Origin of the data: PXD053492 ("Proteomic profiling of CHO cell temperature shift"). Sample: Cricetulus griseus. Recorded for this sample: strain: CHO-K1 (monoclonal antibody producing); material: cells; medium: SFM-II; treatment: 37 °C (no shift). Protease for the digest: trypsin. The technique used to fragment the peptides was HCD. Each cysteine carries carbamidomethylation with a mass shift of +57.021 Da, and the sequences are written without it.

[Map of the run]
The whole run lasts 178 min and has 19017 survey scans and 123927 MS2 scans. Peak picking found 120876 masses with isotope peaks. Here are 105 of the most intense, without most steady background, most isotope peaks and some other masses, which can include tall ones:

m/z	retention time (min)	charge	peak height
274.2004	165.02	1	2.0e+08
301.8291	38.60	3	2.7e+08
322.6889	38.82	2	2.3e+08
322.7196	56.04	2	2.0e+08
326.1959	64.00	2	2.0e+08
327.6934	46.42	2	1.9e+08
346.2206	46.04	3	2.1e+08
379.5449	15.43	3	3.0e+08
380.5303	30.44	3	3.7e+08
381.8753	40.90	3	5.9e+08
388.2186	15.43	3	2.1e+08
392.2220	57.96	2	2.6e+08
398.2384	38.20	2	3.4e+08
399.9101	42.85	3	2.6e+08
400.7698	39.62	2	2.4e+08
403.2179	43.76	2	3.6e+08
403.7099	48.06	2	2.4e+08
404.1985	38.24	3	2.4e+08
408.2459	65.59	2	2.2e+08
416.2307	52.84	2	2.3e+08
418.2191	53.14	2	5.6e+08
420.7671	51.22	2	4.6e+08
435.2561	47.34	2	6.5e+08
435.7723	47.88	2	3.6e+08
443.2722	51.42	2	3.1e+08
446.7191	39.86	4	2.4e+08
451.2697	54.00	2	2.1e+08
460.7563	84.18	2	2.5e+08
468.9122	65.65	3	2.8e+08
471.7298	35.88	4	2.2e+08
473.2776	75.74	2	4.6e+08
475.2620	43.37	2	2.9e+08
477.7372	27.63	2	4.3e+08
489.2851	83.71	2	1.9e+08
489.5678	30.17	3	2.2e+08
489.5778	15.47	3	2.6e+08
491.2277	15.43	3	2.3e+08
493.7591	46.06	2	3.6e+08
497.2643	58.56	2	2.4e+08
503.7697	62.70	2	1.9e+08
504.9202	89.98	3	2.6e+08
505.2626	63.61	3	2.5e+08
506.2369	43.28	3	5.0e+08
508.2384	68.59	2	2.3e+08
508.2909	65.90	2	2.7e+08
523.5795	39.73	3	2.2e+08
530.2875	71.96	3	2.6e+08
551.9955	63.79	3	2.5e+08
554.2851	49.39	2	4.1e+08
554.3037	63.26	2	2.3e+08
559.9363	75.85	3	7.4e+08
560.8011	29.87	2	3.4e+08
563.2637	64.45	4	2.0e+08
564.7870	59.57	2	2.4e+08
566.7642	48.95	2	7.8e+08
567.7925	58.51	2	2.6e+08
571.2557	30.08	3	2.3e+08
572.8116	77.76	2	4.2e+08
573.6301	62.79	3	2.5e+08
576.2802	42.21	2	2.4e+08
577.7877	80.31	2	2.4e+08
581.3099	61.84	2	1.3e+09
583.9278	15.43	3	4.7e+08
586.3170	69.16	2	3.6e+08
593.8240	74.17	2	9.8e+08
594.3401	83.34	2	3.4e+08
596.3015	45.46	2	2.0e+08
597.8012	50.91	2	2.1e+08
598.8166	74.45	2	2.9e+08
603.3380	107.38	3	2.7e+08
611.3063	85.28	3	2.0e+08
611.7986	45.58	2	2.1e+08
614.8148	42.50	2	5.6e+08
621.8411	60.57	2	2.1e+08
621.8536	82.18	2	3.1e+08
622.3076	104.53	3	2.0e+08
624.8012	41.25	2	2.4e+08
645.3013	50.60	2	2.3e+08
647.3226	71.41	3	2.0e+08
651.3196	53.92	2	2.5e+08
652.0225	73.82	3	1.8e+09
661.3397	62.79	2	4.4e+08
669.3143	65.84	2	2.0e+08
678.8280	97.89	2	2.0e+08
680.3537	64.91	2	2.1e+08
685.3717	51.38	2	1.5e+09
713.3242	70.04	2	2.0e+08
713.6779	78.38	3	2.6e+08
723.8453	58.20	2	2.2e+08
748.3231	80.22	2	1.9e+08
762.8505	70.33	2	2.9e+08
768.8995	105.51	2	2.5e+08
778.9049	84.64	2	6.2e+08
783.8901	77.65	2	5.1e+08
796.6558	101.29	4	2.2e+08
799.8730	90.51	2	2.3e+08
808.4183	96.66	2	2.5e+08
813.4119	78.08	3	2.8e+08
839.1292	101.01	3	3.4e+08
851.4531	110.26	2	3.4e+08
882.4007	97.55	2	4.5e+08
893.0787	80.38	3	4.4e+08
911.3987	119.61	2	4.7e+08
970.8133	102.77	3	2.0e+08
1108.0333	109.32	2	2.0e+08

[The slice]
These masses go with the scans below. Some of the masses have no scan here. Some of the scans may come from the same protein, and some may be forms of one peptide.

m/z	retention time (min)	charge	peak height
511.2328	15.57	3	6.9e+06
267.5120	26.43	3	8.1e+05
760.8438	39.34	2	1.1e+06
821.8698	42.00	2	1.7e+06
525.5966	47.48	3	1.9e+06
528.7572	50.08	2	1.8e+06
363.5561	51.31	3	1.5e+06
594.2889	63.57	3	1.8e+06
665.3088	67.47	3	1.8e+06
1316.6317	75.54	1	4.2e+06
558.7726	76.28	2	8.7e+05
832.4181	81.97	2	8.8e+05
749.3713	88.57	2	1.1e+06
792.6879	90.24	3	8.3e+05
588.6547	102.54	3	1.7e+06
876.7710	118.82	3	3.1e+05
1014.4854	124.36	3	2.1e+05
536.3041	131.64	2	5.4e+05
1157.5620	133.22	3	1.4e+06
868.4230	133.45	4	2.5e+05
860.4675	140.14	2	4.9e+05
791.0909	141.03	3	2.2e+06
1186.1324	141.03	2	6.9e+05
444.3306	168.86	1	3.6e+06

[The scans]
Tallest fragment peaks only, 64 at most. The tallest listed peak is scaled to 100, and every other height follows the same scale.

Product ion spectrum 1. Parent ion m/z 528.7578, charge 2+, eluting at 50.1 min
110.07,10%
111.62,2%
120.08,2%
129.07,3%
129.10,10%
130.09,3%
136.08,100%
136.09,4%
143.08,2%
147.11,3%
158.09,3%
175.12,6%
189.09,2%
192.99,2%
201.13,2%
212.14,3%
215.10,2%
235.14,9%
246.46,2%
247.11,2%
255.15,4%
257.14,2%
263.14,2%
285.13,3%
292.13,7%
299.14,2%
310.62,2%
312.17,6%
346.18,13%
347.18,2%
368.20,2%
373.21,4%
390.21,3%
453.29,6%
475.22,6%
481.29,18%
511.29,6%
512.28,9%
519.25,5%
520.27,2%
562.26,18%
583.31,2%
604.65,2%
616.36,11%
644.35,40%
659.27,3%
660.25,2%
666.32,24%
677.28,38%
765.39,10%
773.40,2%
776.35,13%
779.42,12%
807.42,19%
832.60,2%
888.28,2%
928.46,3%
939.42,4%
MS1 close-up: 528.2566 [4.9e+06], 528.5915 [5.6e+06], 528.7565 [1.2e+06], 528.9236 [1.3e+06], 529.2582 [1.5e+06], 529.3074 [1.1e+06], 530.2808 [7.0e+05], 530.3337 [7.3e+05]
Candidate: GAYVFENTR (confidence 0.99)
From: LAS1-like (S. cerevisiae) (A0A8C2N2S0)
Annotated peaks:
ion	m/z
y1	175.12
y3	390.21
y4	519.25
y5	666.32
y6	765.39
y7	928.46
b2	129.07
b3	292.13
y1-17	158.09
imm. F	120.08
imm. Y	136.08
Looks chimeric with: RGPGLYYVDSEGNR (3+, m/z 528.26): y3 346.18, b4 368.20, y4 475.22, b5 481.29, y5 562.26, b6 644.35, y6 677.28, y7 776.35, b7 807.42, y8 939.42

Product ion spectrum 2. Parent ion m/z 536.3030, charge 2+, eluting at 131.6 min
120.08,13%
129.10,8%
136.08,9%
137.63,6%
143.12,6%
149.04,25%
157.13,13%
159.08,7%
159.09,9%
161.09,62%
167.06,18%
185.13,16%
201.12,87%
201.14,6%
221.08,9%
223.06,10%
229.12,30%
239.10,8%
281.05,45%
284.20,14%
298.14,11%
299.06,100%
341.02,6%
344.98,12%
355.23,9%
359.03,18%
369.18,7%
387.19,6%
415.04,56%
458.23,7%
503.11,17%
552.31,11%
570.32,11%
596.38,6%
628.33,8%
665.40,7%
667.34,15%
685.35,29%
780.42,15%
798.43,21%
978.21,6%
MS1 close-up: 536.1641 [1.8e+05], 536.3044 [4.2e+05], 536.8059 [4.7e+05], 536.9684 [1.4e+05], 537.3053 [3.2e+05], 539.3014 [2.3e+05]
Candidate: DLSAAGIGLLAA (confidence 0.99)
From: Matrin-3 (Matr3, A0A8C2MN99)
Annotated peaks:
ion	m/z
y2	161.09
b2	229.12
b4	387.19
b5	458.23
b7	628.33
b8	685.35
b9	798.43
b3-18	298.14
b4-18	369.18
b8-18	667.34
b9-18	780.42
a2	201.12
internal-IGL	284.20
internal-GLLA	355.23

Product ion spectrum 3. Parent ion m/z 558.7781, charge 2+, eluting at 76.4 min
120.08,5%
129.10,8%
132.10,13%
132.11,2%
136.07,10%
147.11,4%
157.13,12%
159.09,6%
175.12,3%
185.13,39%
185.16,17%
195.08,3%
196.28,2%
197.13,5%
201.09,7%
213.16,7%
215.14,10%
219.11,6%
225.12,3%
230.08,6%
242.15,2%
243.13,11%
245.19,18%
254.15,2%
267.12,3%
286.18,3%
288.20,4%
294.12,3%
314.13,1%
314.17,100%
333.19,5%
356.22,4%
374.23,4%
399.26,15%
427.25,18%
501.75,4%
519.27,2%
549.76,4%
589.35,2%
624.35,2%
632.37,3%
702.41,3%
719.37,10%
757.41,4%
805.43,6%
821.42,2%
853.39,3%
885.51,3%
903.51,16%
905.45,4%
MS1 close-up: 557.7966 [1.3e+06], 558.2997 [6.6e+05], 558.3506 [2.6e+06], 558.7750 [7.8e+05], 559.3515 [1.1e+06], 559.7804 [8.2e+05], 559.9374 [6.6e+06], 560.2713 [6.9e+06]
Candidate: no confident match

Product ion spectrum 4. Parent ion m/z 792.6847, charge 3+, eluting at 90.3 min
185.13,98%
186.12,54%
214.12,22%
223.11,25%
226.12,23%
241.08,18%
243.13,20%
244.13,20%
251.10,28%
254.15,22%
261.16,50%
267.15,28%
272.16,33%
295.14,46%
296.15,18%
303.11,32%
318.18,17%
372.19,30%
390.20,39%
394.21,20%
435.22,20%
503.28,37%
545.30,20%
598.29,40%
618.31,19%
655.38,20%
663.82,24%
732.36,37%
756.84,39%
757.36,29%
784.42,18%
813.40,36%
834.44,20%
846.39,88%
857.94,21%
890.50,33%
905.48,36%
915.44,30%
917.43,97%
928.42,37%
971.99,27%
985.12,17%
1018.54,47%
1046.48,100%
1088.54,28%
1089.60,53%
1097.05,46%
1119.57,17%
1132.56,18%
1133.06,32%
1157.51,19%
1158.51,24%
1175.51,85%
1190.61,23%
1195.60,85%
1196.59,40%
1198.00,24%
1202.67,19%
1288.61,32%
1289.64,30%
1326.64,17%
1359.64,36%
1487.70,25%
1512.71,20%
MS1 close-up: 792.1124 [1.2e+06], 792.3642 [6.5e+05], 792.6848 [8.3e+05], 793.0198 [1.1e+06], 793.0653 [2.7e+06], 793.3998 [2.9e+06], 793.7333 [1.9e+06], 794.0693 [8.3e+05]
Candidate: AACADDFIGEMPDGIHTEIGEK (confidence 0.60)
From: Antigen peptide transporter 2 (I79_013187, G3HQT1), if the peptide is right
Annotated peaks:
ion	m/z
y7	813.40
y11	1195.60
y11^2	598.29
y12	1326.64
y12^2	663.82
y14	1512.71
y14^2	756.84
b3	303.11
Looks chimeric with: LASYLDKVQALEEANNDLENK (3+, m/z 793.07): b2 185.13, y2 261.16, b3 272.16, y3 390.20, b4 435.22, y4 503.28, y5 618.31, y7 846.39, b8 890.50, y8 917.43, y9 1046.48, b10 1089.60, y10 1175.51, b11 1202.67, y12 1359.64, y13 1487.70

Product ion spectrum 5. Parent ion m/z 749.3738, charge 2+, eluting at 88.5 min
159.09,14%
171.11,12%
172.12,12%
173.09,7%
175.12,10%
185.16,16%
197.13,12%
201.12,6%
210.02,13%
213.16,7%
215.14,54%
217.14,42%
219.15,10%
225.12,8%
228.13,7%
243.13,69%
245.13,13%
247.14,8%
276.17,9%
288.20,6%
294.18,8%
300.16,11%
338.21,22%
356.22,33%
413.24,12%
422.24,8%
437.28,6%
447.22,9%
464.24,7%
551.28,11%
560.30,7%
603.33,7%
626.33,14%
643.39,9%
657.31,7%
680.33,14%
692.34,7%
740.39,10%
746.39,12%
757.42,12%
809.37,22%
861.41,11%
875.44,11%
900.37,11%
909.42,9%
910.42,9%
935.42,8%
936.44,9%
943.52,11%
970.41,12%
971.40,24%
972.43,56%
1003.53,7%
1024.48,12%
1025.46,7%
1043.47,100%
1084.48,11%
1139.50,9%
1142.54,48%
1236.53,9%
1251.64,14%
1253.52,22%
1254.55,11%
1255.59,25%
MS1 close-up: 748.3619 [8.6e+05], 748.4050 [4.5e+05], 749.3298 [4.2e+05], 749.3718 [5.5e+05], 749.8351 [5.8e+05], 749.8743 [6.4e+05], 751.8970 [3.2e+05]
Candidate: ELLVAYEEEQFK (confidence 0.99)
From: LAS1-like (S. cerevisiae) (A0A8C2N2S0)
Annotated peaks:
ion	m/z
y2	294.18
y3	422.24
y4	551.28
y5	680.33
y6	809.37
y7	972.43
y8	1043.47
y9	1142.54
b2	243.13
b3	356.22
y8-18	1025.46
b2-18	225.12
b3-18	338.21
b4-18	437.28
a2	215.14
internal-VA	171.11
internal-LV-28	185.16
internal-LV	213.16

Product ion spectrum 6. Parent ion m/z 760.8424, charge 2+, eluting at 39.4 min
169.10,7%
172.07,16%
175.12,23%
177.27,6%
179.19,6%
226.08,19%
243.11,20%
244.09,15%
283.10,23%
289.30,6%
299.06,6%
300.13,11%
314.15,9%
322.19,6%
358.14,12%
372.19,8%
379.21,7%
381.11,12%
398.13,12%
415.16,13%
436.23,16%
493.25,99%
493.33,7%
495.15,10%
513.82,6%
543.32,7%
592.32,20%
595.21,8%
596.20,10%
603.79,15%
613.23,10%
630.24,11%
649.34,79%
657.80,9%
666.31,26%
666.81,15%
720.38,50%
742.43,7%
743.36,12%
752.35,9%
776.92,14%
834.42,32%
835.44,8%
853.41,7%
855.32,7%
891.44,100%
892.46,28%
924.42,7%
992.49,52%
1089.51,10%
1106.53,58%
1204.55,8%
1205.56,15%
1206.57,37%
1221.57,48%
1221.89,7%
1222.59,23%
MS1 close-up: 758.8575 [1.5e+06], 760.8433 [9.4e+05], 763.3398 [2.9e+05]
Candidate: GNQDNTGNAGVGGGFR (confidence 0.99)
From: Pentatricopeptide repeat-containing protein 1 (Ptcd1, G3I386)
Annotated peaks:
ion	m/z
y1	175.12
y2	322.19
y3	379.21
y4	436.23
y5	493.25
y6	592.32
y7	649.34
y8	720.38
y9	834.42
y10	891.44
y11	992.49
y12	1106.53
y13	1221.57
b2	172.07
b3	300.13
b4	415.16
b6	630.24
y12-17	1089.51
y13-17	1204.55
y14-18^2	666.31
y14-17^2	666.81
b3-17	283.10
b4-17	398.13
b6-17	613.23
b9-17	855.32
internal-NQ	243.11
internal-QD	244.09
internal-NQD	358.14

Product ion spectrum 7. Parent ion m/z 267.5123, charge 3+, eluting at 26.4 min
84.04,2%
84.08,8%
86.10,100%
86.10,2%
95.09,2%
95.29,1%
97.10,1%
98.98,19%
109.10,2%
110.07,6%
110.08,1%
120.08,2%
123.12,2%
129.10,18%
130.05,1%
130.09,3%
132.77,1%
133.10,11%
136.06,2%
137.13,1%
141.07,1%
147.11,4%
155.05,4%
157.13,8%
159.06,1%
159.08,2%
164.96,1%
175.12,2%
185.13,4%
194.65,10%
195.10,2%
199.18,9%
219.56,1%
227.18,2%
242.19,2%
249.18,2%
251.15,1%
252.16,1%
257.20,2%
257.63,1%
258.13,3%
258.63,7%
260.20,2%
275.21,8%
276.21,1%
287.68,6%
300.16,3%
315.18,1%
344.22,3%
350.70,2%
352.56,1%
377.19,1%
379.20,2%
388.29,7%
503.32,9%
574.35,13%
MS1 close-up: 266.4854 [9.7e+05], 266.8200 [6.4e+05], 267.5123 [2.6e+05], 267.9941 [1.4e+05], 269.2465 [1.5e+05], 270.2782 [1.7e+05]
Candidate: LLADLKK (confidence 0.98)
From: Pentatricopeptide repeat-containing protein 1 (Ptcd1, G3I386)
Annotated peaks:
ion	m/z
y1	147.11
y2	275.21
y3	388.29
y3^2	194.65
y4	503.32
y4^2	252.16
y5	574.35
y5^2	287.68
y6^2	344.22
b2	227.18
y1-18	129.10
y1-17	130.09
y2-18	257.20
a2	199.18
internal-LA-28	157.13
internal-LA	185.13
internal-LK	242.19
internal-LAD	300.16
imm. K-17	84.08
imm. L/I	86.10

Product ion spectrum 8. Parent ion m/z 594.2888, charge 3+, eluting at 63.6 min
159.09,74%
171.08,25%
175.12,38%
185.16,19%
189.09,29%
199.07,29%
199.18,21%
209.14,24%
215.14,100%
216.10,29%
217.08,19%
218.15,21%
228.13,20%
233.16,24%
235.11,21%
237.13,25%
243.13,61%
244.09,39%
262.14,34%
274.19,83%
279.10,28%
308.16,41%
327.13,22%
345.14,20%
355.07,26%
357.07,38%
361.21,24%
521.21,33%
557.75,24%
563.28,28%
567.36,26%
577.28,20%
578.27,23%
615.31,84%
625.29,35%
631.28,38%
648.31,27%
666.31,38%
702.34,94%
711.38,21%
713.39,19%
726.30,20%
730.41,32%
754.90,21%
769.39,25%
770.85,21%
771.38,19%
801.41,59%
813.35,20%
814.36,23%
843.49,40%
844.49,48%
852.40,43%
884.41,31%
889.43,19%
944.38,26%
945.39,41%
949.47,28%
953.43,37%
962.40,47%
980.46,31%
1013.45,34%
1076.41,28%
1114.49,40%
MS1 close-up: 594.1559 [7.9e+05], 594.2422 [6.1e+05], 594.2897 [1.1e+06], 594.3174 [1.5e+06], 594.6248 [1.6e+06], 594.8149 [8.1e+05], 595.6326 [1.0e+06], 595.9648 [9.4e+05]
Candidate: EALHGSAWQVSPEDVR (confidence 0.90)
From: LAS1-like (S. cerevisiae) (A0A8C2N2S0)
Annotated peaks:
ion	m/z
y1	175.12
y2	274.19
y5	615.31
y5^2	308.16
y6	702.34
y7	801.41
b7	666.31
b8	852.40
b9	980.46
b7-18	648.31
internal-GSA	216.10
imm. W	159.09
Looks chimeric with: DTQLQQIVDK (2+, m/z 594.32): b2 217.08, y2 262.14, b3 345.14, y3 361.21, y6 730.41, y7 843.49

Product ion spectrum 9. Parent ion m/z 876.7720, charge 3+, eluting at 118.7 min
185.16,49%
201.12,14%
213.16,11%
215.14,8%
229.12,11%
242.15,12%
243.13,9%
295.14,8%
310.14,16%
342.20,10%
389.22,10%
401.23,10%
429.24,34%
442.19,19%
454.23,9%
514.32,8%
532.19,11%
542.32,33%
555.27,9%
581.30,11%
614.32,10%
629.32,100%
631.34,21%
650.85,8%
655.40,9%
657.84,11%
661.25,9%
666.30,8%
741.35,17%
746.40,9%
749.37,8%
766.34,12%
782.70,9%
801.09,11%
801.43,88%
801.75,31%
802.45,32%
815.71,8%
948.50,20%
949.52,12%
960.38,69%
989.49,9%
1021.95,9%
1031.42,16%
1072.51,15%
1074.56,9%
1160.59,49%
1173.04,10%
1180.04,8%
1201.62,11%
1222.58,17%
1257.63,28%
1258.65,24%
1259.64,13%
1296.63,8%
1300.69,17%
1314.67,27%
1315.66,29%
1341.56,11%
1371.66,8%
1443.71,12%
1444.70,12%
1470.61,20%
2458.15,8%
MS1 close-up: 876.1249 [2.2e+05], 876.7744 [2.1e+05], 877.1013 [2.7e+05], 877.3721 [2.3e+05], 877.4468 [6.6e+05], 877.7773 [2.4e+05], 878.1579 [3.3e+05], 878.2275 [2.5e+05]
Candidate: QLFLEPSQELEGPPDFPETVVTR (confidence 0.90)
From: Pentatricopeptide repeat-containing protein 1 (Ptcd1, G3I386)
Annotated peaks:
ion	m/z
y7	801.43
y7^2	401.23
y8	948.50
y10	1160.59
y11	1257.63
y11^2	629.32
y12^2	657.84
y13	1443.71
b2	242.15
b3	389.22
b5	631.34
b11	1314.67
b12	1371.66
b5-17	614.32
b11-18	1296.63
internal-PPD	310.14
internal-ETVV	429.24
internal-EPSQ	442.19
y13 13C	1444.70

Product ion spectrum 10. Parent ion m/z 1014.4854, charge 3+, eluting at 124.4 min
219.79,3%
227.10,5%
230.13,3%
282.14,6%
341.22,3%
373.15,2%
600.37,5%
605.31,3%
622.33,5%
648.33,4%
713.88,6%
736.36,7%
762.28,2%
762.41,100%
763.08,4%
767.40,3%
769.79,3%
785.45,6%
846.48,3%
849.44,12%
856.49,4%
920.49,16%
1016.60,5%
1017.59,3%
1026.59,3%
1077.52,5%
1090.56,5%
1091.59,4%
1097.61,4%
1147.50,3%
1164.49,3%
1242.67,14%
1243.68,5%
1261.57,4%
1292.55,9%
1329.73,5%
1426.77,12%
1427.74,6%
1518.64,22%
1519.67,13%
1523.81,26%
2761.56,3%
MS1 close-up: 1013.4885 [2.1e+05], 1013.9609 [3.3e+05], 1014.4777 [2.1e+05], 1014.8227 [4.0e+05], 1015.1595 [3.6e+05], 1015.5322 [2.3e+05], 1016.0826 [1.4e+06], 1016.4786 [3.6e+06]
Candidate: AWDGQSFKEDQPEPPSPEGIVVSWLSR (confidence 0.90)
From: LAS1-like (S. cerevisiae) (A0A8C2N2S0)
Annotated peaks:
ion	m/z
y7	846.48
y9	1016.60
y11	1242.67
y12	1329.73
y13	1426.77
y13^2	713.88
y14	1523.81
y14^2	762.41
b3	373.15
b10	1164.49
b11	1292.55
b13	1518.64
a2	230.13
internal-PE	227.10
internal-PPS	282.14
Looks chimeric with: GILGYTEDQVVSCDFNSDSHSSTFDAGAGIALNDNFVK (4+, m/z 1013.46): b4 341.22, y6 736.36, y7 849.44, y8 920.49

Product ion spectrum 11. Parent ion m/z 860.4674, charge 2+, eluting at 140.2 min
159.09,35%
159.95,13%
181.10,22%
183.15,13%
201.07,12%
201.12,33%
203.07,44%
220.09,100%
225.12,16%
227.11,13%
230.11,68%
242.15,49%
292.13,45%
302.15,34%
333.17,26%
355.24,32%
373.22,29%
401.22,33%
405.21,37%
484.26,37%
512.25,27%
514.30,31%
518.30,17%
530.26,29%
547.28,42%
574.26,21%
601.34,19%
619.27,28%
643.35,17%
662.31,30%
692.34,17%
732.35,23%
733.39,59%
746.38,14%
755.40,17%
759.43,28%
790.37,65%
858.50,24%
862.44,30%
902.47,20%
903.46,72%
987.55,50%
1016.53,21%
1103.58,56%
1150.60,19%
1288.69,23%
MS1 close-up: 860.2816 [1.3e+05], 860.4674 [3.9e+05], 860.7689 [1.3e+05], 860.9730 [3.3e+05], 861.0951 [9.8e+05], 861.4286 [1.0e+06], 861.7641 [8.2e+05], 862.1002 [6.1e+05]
Candidate: YQLLQLVEPFGVISN (confidence 0.99)
From: Matrin-3 (Matr3, A0A8C2MN99)
Annotated peaks:
ion	m/z
y2	220.09
y3	333.17
y7	733.39
y8	862.44
b2	292.13
b3	405.21
b4	518.30
b6	759.43
b7	858.50
b8	987.55
b11	1288.69
y2-17	203.07
internal-PFG	302.15
internal-QLL	355.24
internal-PFGV	401.22
internal-PFGVI	514.30
internal-PFGVIS	601.34

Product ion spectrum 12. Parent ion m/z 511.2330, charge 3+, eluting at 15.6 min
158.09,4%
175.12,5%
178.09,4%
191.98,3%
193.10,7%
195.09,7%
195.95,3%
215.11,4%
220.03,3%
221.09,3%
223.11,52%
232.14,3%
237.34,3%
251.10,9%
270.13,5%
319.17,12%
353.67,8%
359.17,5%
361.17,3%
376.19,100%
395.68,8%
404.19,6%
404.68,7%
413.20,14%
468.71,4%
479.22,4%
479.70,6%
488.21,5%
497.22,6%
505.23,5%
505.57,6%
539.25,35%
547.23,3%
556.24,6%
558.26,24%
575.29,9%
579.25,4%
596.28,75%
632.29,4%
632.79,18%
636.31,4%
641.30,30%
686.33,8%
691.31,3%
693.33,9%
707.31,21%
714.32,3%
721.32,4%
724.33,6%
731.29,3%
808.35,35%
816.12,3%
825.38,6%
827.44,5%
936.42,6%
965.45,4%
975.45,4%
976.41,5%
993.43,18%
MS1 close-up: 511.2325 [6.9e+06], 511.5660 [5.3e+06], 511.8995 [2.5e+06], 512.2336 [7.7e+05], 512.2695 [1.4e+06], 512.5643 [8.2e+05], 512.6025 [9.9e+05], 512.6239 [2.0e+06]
Candidate: (+42.01)-PVWGGGNKCGACAR (confidence 0.60)
From: Cysteine and glycine-rich protein 2 (Csrp2, A0A3L7IHL5), if the peptide is right
Annotated peaks:
ion	m/z
y1	175.12
y8	936.42
y8^2	468.71
y9	993.43
y9^2	497.22
b5	539.25
b6	596.28
y1-17	158.09
y3-17^2	195.09
y9-17	976.41
prec-18^3	505.23
prec-17^3	505.57

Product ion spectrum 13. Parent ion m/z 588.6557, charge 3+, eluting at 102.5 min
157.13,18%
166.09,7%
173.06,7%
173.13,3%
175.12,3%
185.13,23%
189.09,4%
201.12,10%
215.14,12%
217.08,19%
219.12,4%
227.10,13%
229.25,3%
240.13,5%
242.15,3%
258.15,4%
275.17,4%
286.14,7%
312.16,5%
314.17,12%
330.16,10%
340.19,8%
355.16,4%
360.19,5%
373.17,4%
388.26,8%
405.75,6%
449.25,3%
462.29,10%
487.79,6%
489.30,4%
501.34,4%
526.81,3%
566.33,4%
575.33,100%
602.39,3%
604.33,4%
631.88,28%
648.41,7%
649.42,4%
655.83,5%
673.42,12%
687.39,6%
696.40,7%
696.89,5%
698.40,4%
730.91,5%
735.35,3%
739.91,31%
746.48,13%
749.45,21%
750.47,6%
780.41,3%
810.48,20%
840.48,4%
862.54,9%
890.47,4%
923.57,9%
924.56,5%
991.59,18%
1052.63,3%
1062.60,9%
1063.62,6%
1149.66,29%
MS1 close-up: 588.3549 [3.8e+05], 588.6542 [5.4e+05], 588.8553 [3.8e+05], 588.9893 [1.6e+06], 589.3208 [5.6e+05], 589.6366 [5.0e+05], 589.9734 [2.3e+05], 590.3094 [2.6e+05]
Candidate: GDLSELPELHALTAGLK (confidence 0.99)
From: Acyl-coenzyme A oxidase (Acox1, A0A8C2MAW5)
Annotated peaks:
ion	m/z
y4	388.26
y5	489.30
y6	602.39
y7	673.42
y8	810.48
y8^2	405.75
y9	923.57
y9^2	462.29
y10	1052.63
y10^2	526.81
y11	1149.66
y11^2	575.33
y12^2	631.88
y13^2	696.40
y14^2	739.91
b2	173.06
b3	286.14
b4	373.17
y11-18^2	566.33
y13-18^2	687.39
y14-18^2	730.91
b4-18	355.16
a3	258.15
internal-LS-28	173.13
internal-SE-28	189.09
internal-LS	201.12
internal-LT	215.14
internal-SE	217.08
internal-PE	227.10
internal-AGL	242.15
internal-LSE-18	312.16
internal-LSE	330.16
internal-ELP	340.19
Looks chimeric with: LAELTFLLQK (2+, m/z 588.35): b2 185.13, y2 275.17, b3 314.17, y4 501.34, y5 648.41, y6 749.45, y7 862.54, y8 991.59

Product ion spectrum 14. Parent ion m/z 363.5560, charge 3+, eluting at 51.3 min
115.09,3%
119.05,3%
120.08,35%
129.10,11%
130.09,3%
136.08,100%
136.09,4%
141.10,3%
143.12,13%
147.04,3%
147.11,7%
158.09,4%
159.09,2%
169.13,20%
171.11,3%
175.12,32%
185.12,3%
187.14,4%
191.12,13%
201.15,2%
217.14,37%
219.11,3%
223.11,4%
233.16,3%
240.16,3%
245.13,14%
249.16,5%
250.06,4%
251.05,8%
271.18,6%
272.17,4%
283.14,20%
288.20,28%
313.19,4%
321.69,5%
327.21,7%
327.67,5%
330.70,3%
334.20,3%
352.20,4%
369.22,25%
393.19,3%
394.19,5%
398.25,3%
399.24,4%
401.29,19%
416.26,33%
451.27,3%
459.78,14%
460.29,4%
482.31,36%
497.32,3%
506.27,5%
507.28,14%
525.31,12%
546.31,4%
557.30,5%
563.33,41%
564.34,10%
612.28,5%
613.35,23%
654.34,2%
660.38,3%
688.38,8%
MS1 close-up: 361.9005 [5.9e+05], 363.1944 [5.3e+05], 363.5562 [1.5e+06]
Candidate: GIRPTYILR (confidence 0.99)
From: LAS1-like (S. cerevisiae) (A0A8C2N2S0)
Annotated peaks:
ion	m/z
y1	175.12
y2	288.20
y3	401.29
y3^2	201.15
y7^2	459.78
b2	171.11
b3	327.21
b5	525.31
b6	688.38
y1-17	158.09
y2-17	271.18
y7-17^2	451.27
a2	143.12
a5	497.32
a6	660.38
imm. Y	136.08

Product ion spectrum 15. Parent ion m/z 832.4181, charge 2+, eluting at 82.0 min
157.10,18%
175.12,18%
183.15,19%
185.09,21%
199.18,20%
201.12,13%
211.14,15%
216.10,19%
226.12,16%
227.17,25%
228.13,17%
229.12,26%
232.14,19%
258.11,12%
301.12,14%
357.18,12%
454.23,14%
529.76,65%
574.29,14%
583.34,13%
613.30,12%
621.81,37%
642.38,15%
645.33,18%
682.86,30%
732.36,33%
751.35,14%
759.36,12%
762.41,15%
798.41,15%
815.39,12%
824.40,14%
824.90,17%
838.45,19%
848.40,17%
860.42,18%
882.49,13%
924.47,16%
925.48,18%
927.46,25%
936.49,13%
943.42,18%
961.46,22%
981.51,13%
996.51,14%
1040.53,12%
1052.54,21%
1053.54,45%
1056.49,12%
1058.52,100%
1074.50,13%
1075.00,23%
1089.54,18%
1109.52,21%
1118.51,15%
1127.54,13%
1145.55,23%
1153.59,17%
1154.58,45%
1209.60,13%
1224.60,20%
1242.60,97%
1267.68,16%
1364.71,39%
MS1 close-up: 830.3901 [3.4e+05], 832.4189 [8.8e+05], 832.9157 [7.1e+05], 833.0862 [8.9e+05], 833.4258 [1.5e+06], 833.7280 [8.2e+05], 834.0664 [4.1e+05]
Candidate: NAPSTGGVKTPRCYR (confidence 0.25); or EQVPGYNITVTATDR (confidence 0.15)
Annotated peaks, assuming the first:
ion	m/z
y1	175.12
y5	751.35

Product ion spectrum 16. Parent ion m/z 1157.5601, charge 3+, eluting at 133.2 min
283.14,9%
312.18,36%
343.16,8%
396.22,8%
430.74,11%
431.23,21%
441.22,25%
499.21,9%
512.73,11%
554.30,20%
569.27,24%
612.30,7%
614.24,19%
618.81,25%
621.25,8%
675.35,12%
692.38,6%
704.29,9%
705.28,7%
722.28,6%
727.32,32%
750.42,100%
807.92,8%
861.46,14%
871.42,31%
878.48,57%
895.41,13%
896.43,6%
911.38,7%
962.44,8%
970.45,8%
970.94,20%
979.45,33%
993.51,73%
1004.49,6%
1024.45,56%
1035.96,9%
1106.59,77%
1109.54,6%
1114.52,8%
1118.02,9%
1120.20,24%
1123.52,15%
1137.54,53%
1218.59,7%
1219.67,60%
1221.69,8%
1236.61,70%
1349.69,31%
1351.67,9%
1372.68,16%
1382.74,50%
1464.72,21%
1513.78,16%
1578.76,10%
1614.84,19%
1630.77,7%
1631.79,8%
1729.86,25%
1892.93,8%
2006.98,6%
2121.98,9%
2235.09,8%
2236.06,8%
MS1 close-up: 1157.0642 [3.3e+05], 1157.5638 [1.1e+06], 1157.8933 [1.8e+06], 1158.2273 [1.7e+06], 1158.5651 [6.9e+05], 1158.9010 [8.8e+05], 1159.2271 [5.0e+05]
Candidate: PIGQTDDPAELVLDNYDTMYLLDQPVLEHR (confidence 0.45); or IPGQTDDPAELVLDNYDTMYLLDQPVLEHR (confidence 0.30)
Annotated peaks, assuming the first:
ion	m/z
y2	312.18
y3	441.22
y4	554.30
y6	750.42
y7	878.48
y8	993.51
y9	1106.59
y10	1219.67
y11	1382.74
y12	1513.78
y13	1614.84
y13^2	807.92
y14	1729.86
y15	1892.93
y16	2006.98
y17	2121.98
y18	2235.09
y23^2	1372.68
y28^2	1630.77
b4	396.22
b6	612.30
b7	727.32
b9	895.41
b10	1024.45
b11	1137.54
b12	1236.61
b13	1349.69
b14	1464.72
b15	1578.76
y7-17	861.46
y7-18^2	430.74
y7-17^2	431.23
b12-18	1218.59
a11	1109.54
internal-LDN	343.16

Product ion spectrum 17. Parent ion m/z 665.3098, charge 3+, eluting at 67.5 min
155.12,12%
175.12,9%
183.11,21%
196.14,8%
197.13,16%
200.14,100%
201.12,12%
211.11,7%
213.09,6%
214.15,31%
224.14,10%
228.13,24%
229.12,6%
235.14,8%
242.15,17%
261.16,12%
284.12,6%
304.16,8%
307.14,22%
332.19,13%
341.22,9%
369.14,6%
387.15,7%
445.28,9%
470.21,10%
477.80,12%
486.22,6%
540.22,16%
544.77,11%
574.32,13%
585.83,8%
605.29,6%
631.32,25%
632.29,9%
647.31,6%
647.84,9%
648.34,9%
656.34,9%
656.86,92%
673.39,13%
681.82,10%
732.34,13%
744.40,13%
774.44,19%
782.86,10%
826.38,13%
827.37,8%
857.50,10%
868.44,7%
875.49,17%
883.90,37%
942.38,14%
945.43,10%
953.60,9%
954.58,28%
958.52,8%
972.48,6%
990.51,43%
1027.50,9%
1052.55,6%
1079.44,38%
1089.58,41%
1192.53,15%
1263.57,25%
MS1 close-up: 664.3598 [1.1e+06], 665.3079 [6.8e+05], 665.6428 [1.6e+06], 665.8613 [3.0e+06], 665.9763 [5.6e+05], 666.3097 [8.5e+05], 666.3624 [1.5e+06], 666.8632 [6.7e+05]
Candidate: NLDSTTVAIHDDEIYCK (confidence 0.99)
From: Cysteine and glycine-rich protein 2 (Csrp2, A0A3L7IHL5)
Annotated peaks:
ion	m/z
y2	307.14
y3	470.21
y6	827.37
y7	942.38
y8	1079.44
y8^2	540.22
y9	1192.53
y10	1263.57
y11^2	681.82
y12^2	732.34
y13^2	782.86
y14^2	826.38
y15^2	883.90
b2	228.13
b6	632.29
b10	1052.55
b2-17	211.11
a2	200.14

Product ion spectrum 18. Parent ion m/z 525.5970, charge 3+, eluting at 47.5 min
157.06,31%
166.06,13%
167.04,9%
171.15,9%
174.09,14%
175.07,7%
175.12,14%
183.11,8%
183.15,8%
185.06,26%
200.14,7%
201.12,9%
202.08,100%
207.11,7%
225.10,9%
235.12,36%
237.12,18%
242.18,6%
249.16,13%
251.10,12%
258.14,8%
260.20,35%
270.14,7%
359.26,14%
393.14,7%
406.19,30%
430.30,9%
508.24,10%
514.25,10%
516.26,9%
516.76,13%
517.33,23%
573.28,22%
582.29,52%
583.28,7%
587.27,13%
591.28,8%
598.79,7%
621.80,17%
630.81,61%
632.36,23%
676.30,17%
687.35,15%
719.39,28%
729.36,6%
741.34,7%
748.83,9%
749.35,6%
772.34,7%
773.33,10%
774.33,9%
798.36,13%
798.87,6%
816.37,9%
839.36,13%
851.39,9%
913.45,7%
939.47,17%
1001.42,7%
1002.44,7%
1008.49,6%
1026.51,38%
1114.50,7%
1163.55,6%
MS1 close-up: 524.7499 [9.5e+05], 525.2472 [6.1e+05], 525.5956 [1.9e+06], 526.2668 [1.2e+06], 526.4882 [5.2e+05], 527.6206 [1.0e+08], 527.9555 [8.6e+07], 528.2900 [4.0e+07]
Candidate: SNLPHSGYSDSAVLK (confidence 0.99)
From: Matrin-3 (Matr3, A0A8C2MN99)
Annotated peaks:
ion	m/z
y2	260.20
y3	359.26
y4	430.30
y5	517.33
y6	632.36
y7	719.39
y9	939.47
y10	1026.51
y11	1163.55
y11^2	582.29
y12^2	630.81
y13^2	687.35
b2	202.08
y2-18	242.18
y10-18	1008.49
y11-18^2	573.28
y12-18^2	621.80
b2-17	185.06
b7-17	676.30
b8-17	839.36
a2	174.09
internal-HS	225.10
internal-PH	235.12
internal-SAV	258.14

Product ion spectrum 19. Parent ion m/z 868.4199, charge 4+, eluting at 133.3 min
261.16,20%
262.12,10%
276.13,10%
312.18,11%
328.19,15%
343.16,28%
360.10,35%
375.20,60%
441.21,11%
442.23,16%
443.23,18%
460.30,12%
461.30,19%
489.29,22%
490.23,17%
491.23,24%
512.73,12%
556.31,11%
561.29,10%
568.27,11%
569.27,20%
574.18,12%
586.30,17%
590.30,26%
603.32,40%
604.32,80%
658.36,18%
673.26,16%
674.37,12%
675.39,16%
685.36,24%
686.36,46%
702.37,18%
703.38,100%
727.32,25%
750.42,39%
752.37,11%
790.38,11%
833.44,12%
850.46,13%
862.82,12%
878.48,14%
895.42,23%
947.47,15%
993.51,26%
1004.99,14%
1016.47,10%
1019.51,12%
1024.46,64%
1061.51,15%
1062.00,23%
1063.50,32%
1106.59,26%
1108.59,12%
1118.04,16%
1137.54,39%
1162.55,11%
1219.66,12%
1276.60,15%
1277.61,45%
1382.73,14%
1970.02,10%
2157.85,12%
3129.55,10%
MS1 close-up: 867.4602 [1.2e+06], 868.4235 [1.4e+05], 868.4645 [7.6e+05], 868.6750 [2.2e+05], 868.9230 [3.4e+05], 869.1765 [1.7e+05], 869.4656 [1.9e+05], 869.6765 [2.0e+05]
Candidate: IPGQTDDPAELVLDNYDTMYLLDQPVLEHR (confidence 0.90)
From: LAS1-like (S. cerevisiae) (A0A8C2N2S0)
Annotated peaks:
ion	m/z
y2	312.18
y3	441.21
y6	750.42
y7	878.48
y8	993.51
y9	1106.59
y10	1219.66
y11	1382.73
y17^2	1061.51
y18^2	1118.04
b7	727.32
b9	895.42
b10	1024.46
b11	1137.54
internal-VLD	328.19
internal-LDN	343.16
internal-VLDN	442.23

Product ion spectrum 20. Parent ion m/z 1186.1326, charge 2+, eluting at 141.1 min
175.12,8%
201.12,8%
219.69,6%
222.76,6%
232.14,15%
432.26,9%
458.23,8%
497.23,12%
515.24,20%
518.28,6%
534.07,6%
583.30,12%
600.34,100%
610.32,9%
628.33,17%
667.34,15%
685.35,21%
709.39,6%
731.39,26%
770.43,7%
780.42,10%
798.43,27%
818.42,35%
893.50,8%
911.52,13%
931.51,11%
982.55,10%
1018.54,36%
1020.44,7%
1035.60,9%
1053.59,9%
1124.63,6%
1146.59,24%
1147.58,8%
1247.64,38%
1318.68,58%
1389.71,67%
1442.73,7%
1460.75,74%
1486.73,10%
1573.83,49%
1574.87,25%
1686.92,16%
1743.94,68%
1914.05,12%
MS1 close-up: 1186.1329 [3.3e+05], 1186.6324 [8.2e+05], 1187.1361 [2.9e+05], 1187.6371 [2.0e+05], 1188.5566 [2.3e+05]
Against scan 2, this peptide measures about 1299.66 Da heavier. Shared peaks include scan 2's b5, b7, b8 and b9. Shifted by that mass: scan 2's y2 to 1460.75 (y15 here).
Candidate: DLSAAGIGLLAAATQSLSMPASLGR (confidence 0.99)
From: Matrin-3 (Matr3, A0A8C2MN99)
Annotated peaks:
ion	m/z
y1	175.12
y2	232.14
y4	432.26
y6	600.34
y7	731.39
y8	818.42
y9	931.51
y10	1018.54
y11	1146.59
y12	1247.64
y13	1318.68
y14	1389.71
y15	1460.75
y16	1573.83
y17	1686.92
y18	1743.94
y20	1914.05
b5	458.23
b6	515.24
b7	628.33
b8	685.35
b9	798.43
b10	911.52
b11	982.55
b12	1053.59
b13	1124.63
y15-18	1442.73
b6-18	497.23
b7-18	610.32
b8-18	667.34
b9-18	780.42
b10-18	893.50
a2	201.12

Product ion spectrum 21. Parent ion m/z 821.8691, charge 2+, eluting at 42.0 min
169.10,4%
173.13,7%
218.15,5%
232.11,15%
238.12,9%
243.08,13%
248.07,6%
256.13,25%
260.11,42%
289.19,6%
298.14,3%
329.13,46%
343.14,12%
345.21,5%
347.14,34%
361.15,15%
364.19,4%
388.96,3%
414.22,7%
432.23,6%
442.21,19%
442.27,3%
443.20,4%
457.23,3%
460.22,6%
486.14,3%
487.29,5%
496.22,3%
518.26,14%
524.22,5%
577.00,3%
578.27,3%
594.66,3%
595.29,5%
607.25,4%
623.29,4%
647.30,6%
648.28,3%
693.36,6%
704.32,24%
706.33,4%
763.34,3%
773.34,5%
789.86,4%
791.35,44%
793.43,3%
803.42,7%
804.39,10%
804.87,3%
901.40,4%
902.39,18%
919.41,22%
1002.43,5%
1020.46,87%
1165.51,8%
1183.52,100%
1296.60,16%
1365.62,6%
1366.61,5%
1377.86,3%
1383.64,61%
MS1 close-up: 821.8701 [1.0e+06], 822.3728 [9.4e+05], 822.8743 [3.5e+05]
Candidate: VCSIYTQSGENDAAK (confidence 0.99)
From: LAS1-like (S. cerevisiae) (A0A8C2N2S0)
Annotated peaks:
ion	m/z
y2	218.15
y3	289.19
y5	518.26
y6	647.30
y7	704.32
y8	791.35
y9	919.41
y10	1020.46
y11	1183.52
y12	1296.60
y13	1383.64
b2	260.11
b3	347.14
b4	460.22
b5	623.29
y8-18	773.34
y9-18	901.40
y9-17	902.39
y11-18	1165.51
y13-18	1365.62
y13-17	1366.61
b3-18	329.13
b4-18	442.21
b6-18	706.33
a2	232.11
a4	432.23
a5	595.29
internal-CS	248.07
internal-CSI-18	343.14
internal-CSI	361.15
internal-CSIY	524.22

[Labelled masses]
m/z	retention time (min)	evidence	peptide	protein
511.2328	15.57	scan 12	(+42.01)-PVWGGGNKCGACAR (uncertain)	Csrp2, if the peptide is right
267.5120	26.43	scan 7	LLADLKK	Ptcd1
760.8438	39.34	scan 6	GNQDNTGNAGVGGGFR	Ptcd1
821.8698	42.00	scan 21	VCSIYTQSGENDAAK	LAS1-like (S. cerevisiae) (A0A8C2N2S0)
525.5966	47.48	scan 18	SNLPHSGYSDSAVLK	Matr3
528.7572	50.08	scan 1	GAYVFENTR	LAS1-like (S. cerevisiae) (A0A8C2N2S0)
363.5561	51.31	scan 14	GIRPTYILR	LAS1-like (S. cerevisiae) (A0A8C2N2S0)
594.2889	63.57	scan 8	EALHGSAWQVSPEDVR	LAS1-like (S. cerevisiae) (A0A8C2N2S0)
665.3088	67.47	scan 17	NLDSTTVAIHDDEIYCK	Csrp2
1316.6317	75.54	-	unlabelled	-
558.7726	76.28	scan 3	unlabelled	-
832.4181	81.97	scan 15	NAPSTGGVKTPRCYR (only a guess)	-
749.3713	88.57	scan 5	ELLVAYEEEQFK	LAS1-like (S. cerevisiae) (A0A8C2N2S0)
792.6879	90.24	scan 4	AACADDFIGEMPDGIHTEIGEK (uncertain)	Antigen peptide transporter 2 (G3HQT1), if the peptide is right
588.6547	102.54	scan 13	GDLSELPELHALTAGLK	Acox1
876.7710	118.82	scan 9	QLFLEPSQELEGPPDFPETVVTR	Ptcd1
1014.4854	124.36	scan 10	AWDGQSFKEDQPEPPSPEGIVVSWLSR	LAS1-like (S. cerevisiae) (A0A8C2N2S0)
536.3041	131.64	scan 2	DLSAAGIGLLAA	Matr3
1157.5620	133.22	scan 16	PIGQTDDPAELVLDNYDTMYLLDQPVLEHR (only a guess)	-
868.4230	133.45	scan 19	IPGQTDDPAELVLDNYDTMYLLDQPVLEHR	LAS1-like (S. cerevisiae) (A0A8C2N2S0)
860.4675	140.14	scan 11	YQLLQLVEPFGVISN	Matr3
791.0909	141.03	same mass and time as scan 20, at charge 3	DLSAAGIGLLAAATQSLSMPASLGR	Matr3
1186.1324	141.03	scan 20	DLSAAGIGLLAAATQSLSMPASLGR	Matr3
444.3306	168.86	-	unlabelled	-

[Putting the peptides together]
- Scans 1, 5, 8, 10, 14, 19 and 21: 7 peptides of LAS1-like (S. cerevisiae) (A0A8C2N2S0). These scans cover residues 7-33, 255-266, 397-405, 487-501, 632-640, 647-662 and 671-700 of its 753 residues.
- Scans 2, 11, 18 and 20: 4 peptides of Matrin-3 (Matr3, A0A8C2MN99). These scans cover residues 20-44, 413-427 and 501-515 of its 847 residues.
- Scans 6, 7 and 9: 3 peptides of Pentatricopeptide repeat-containing protein 1 (Ptcd1, G3I386). These scans cover residues 390-412, 578-584 and 687-702 of its 704 residues.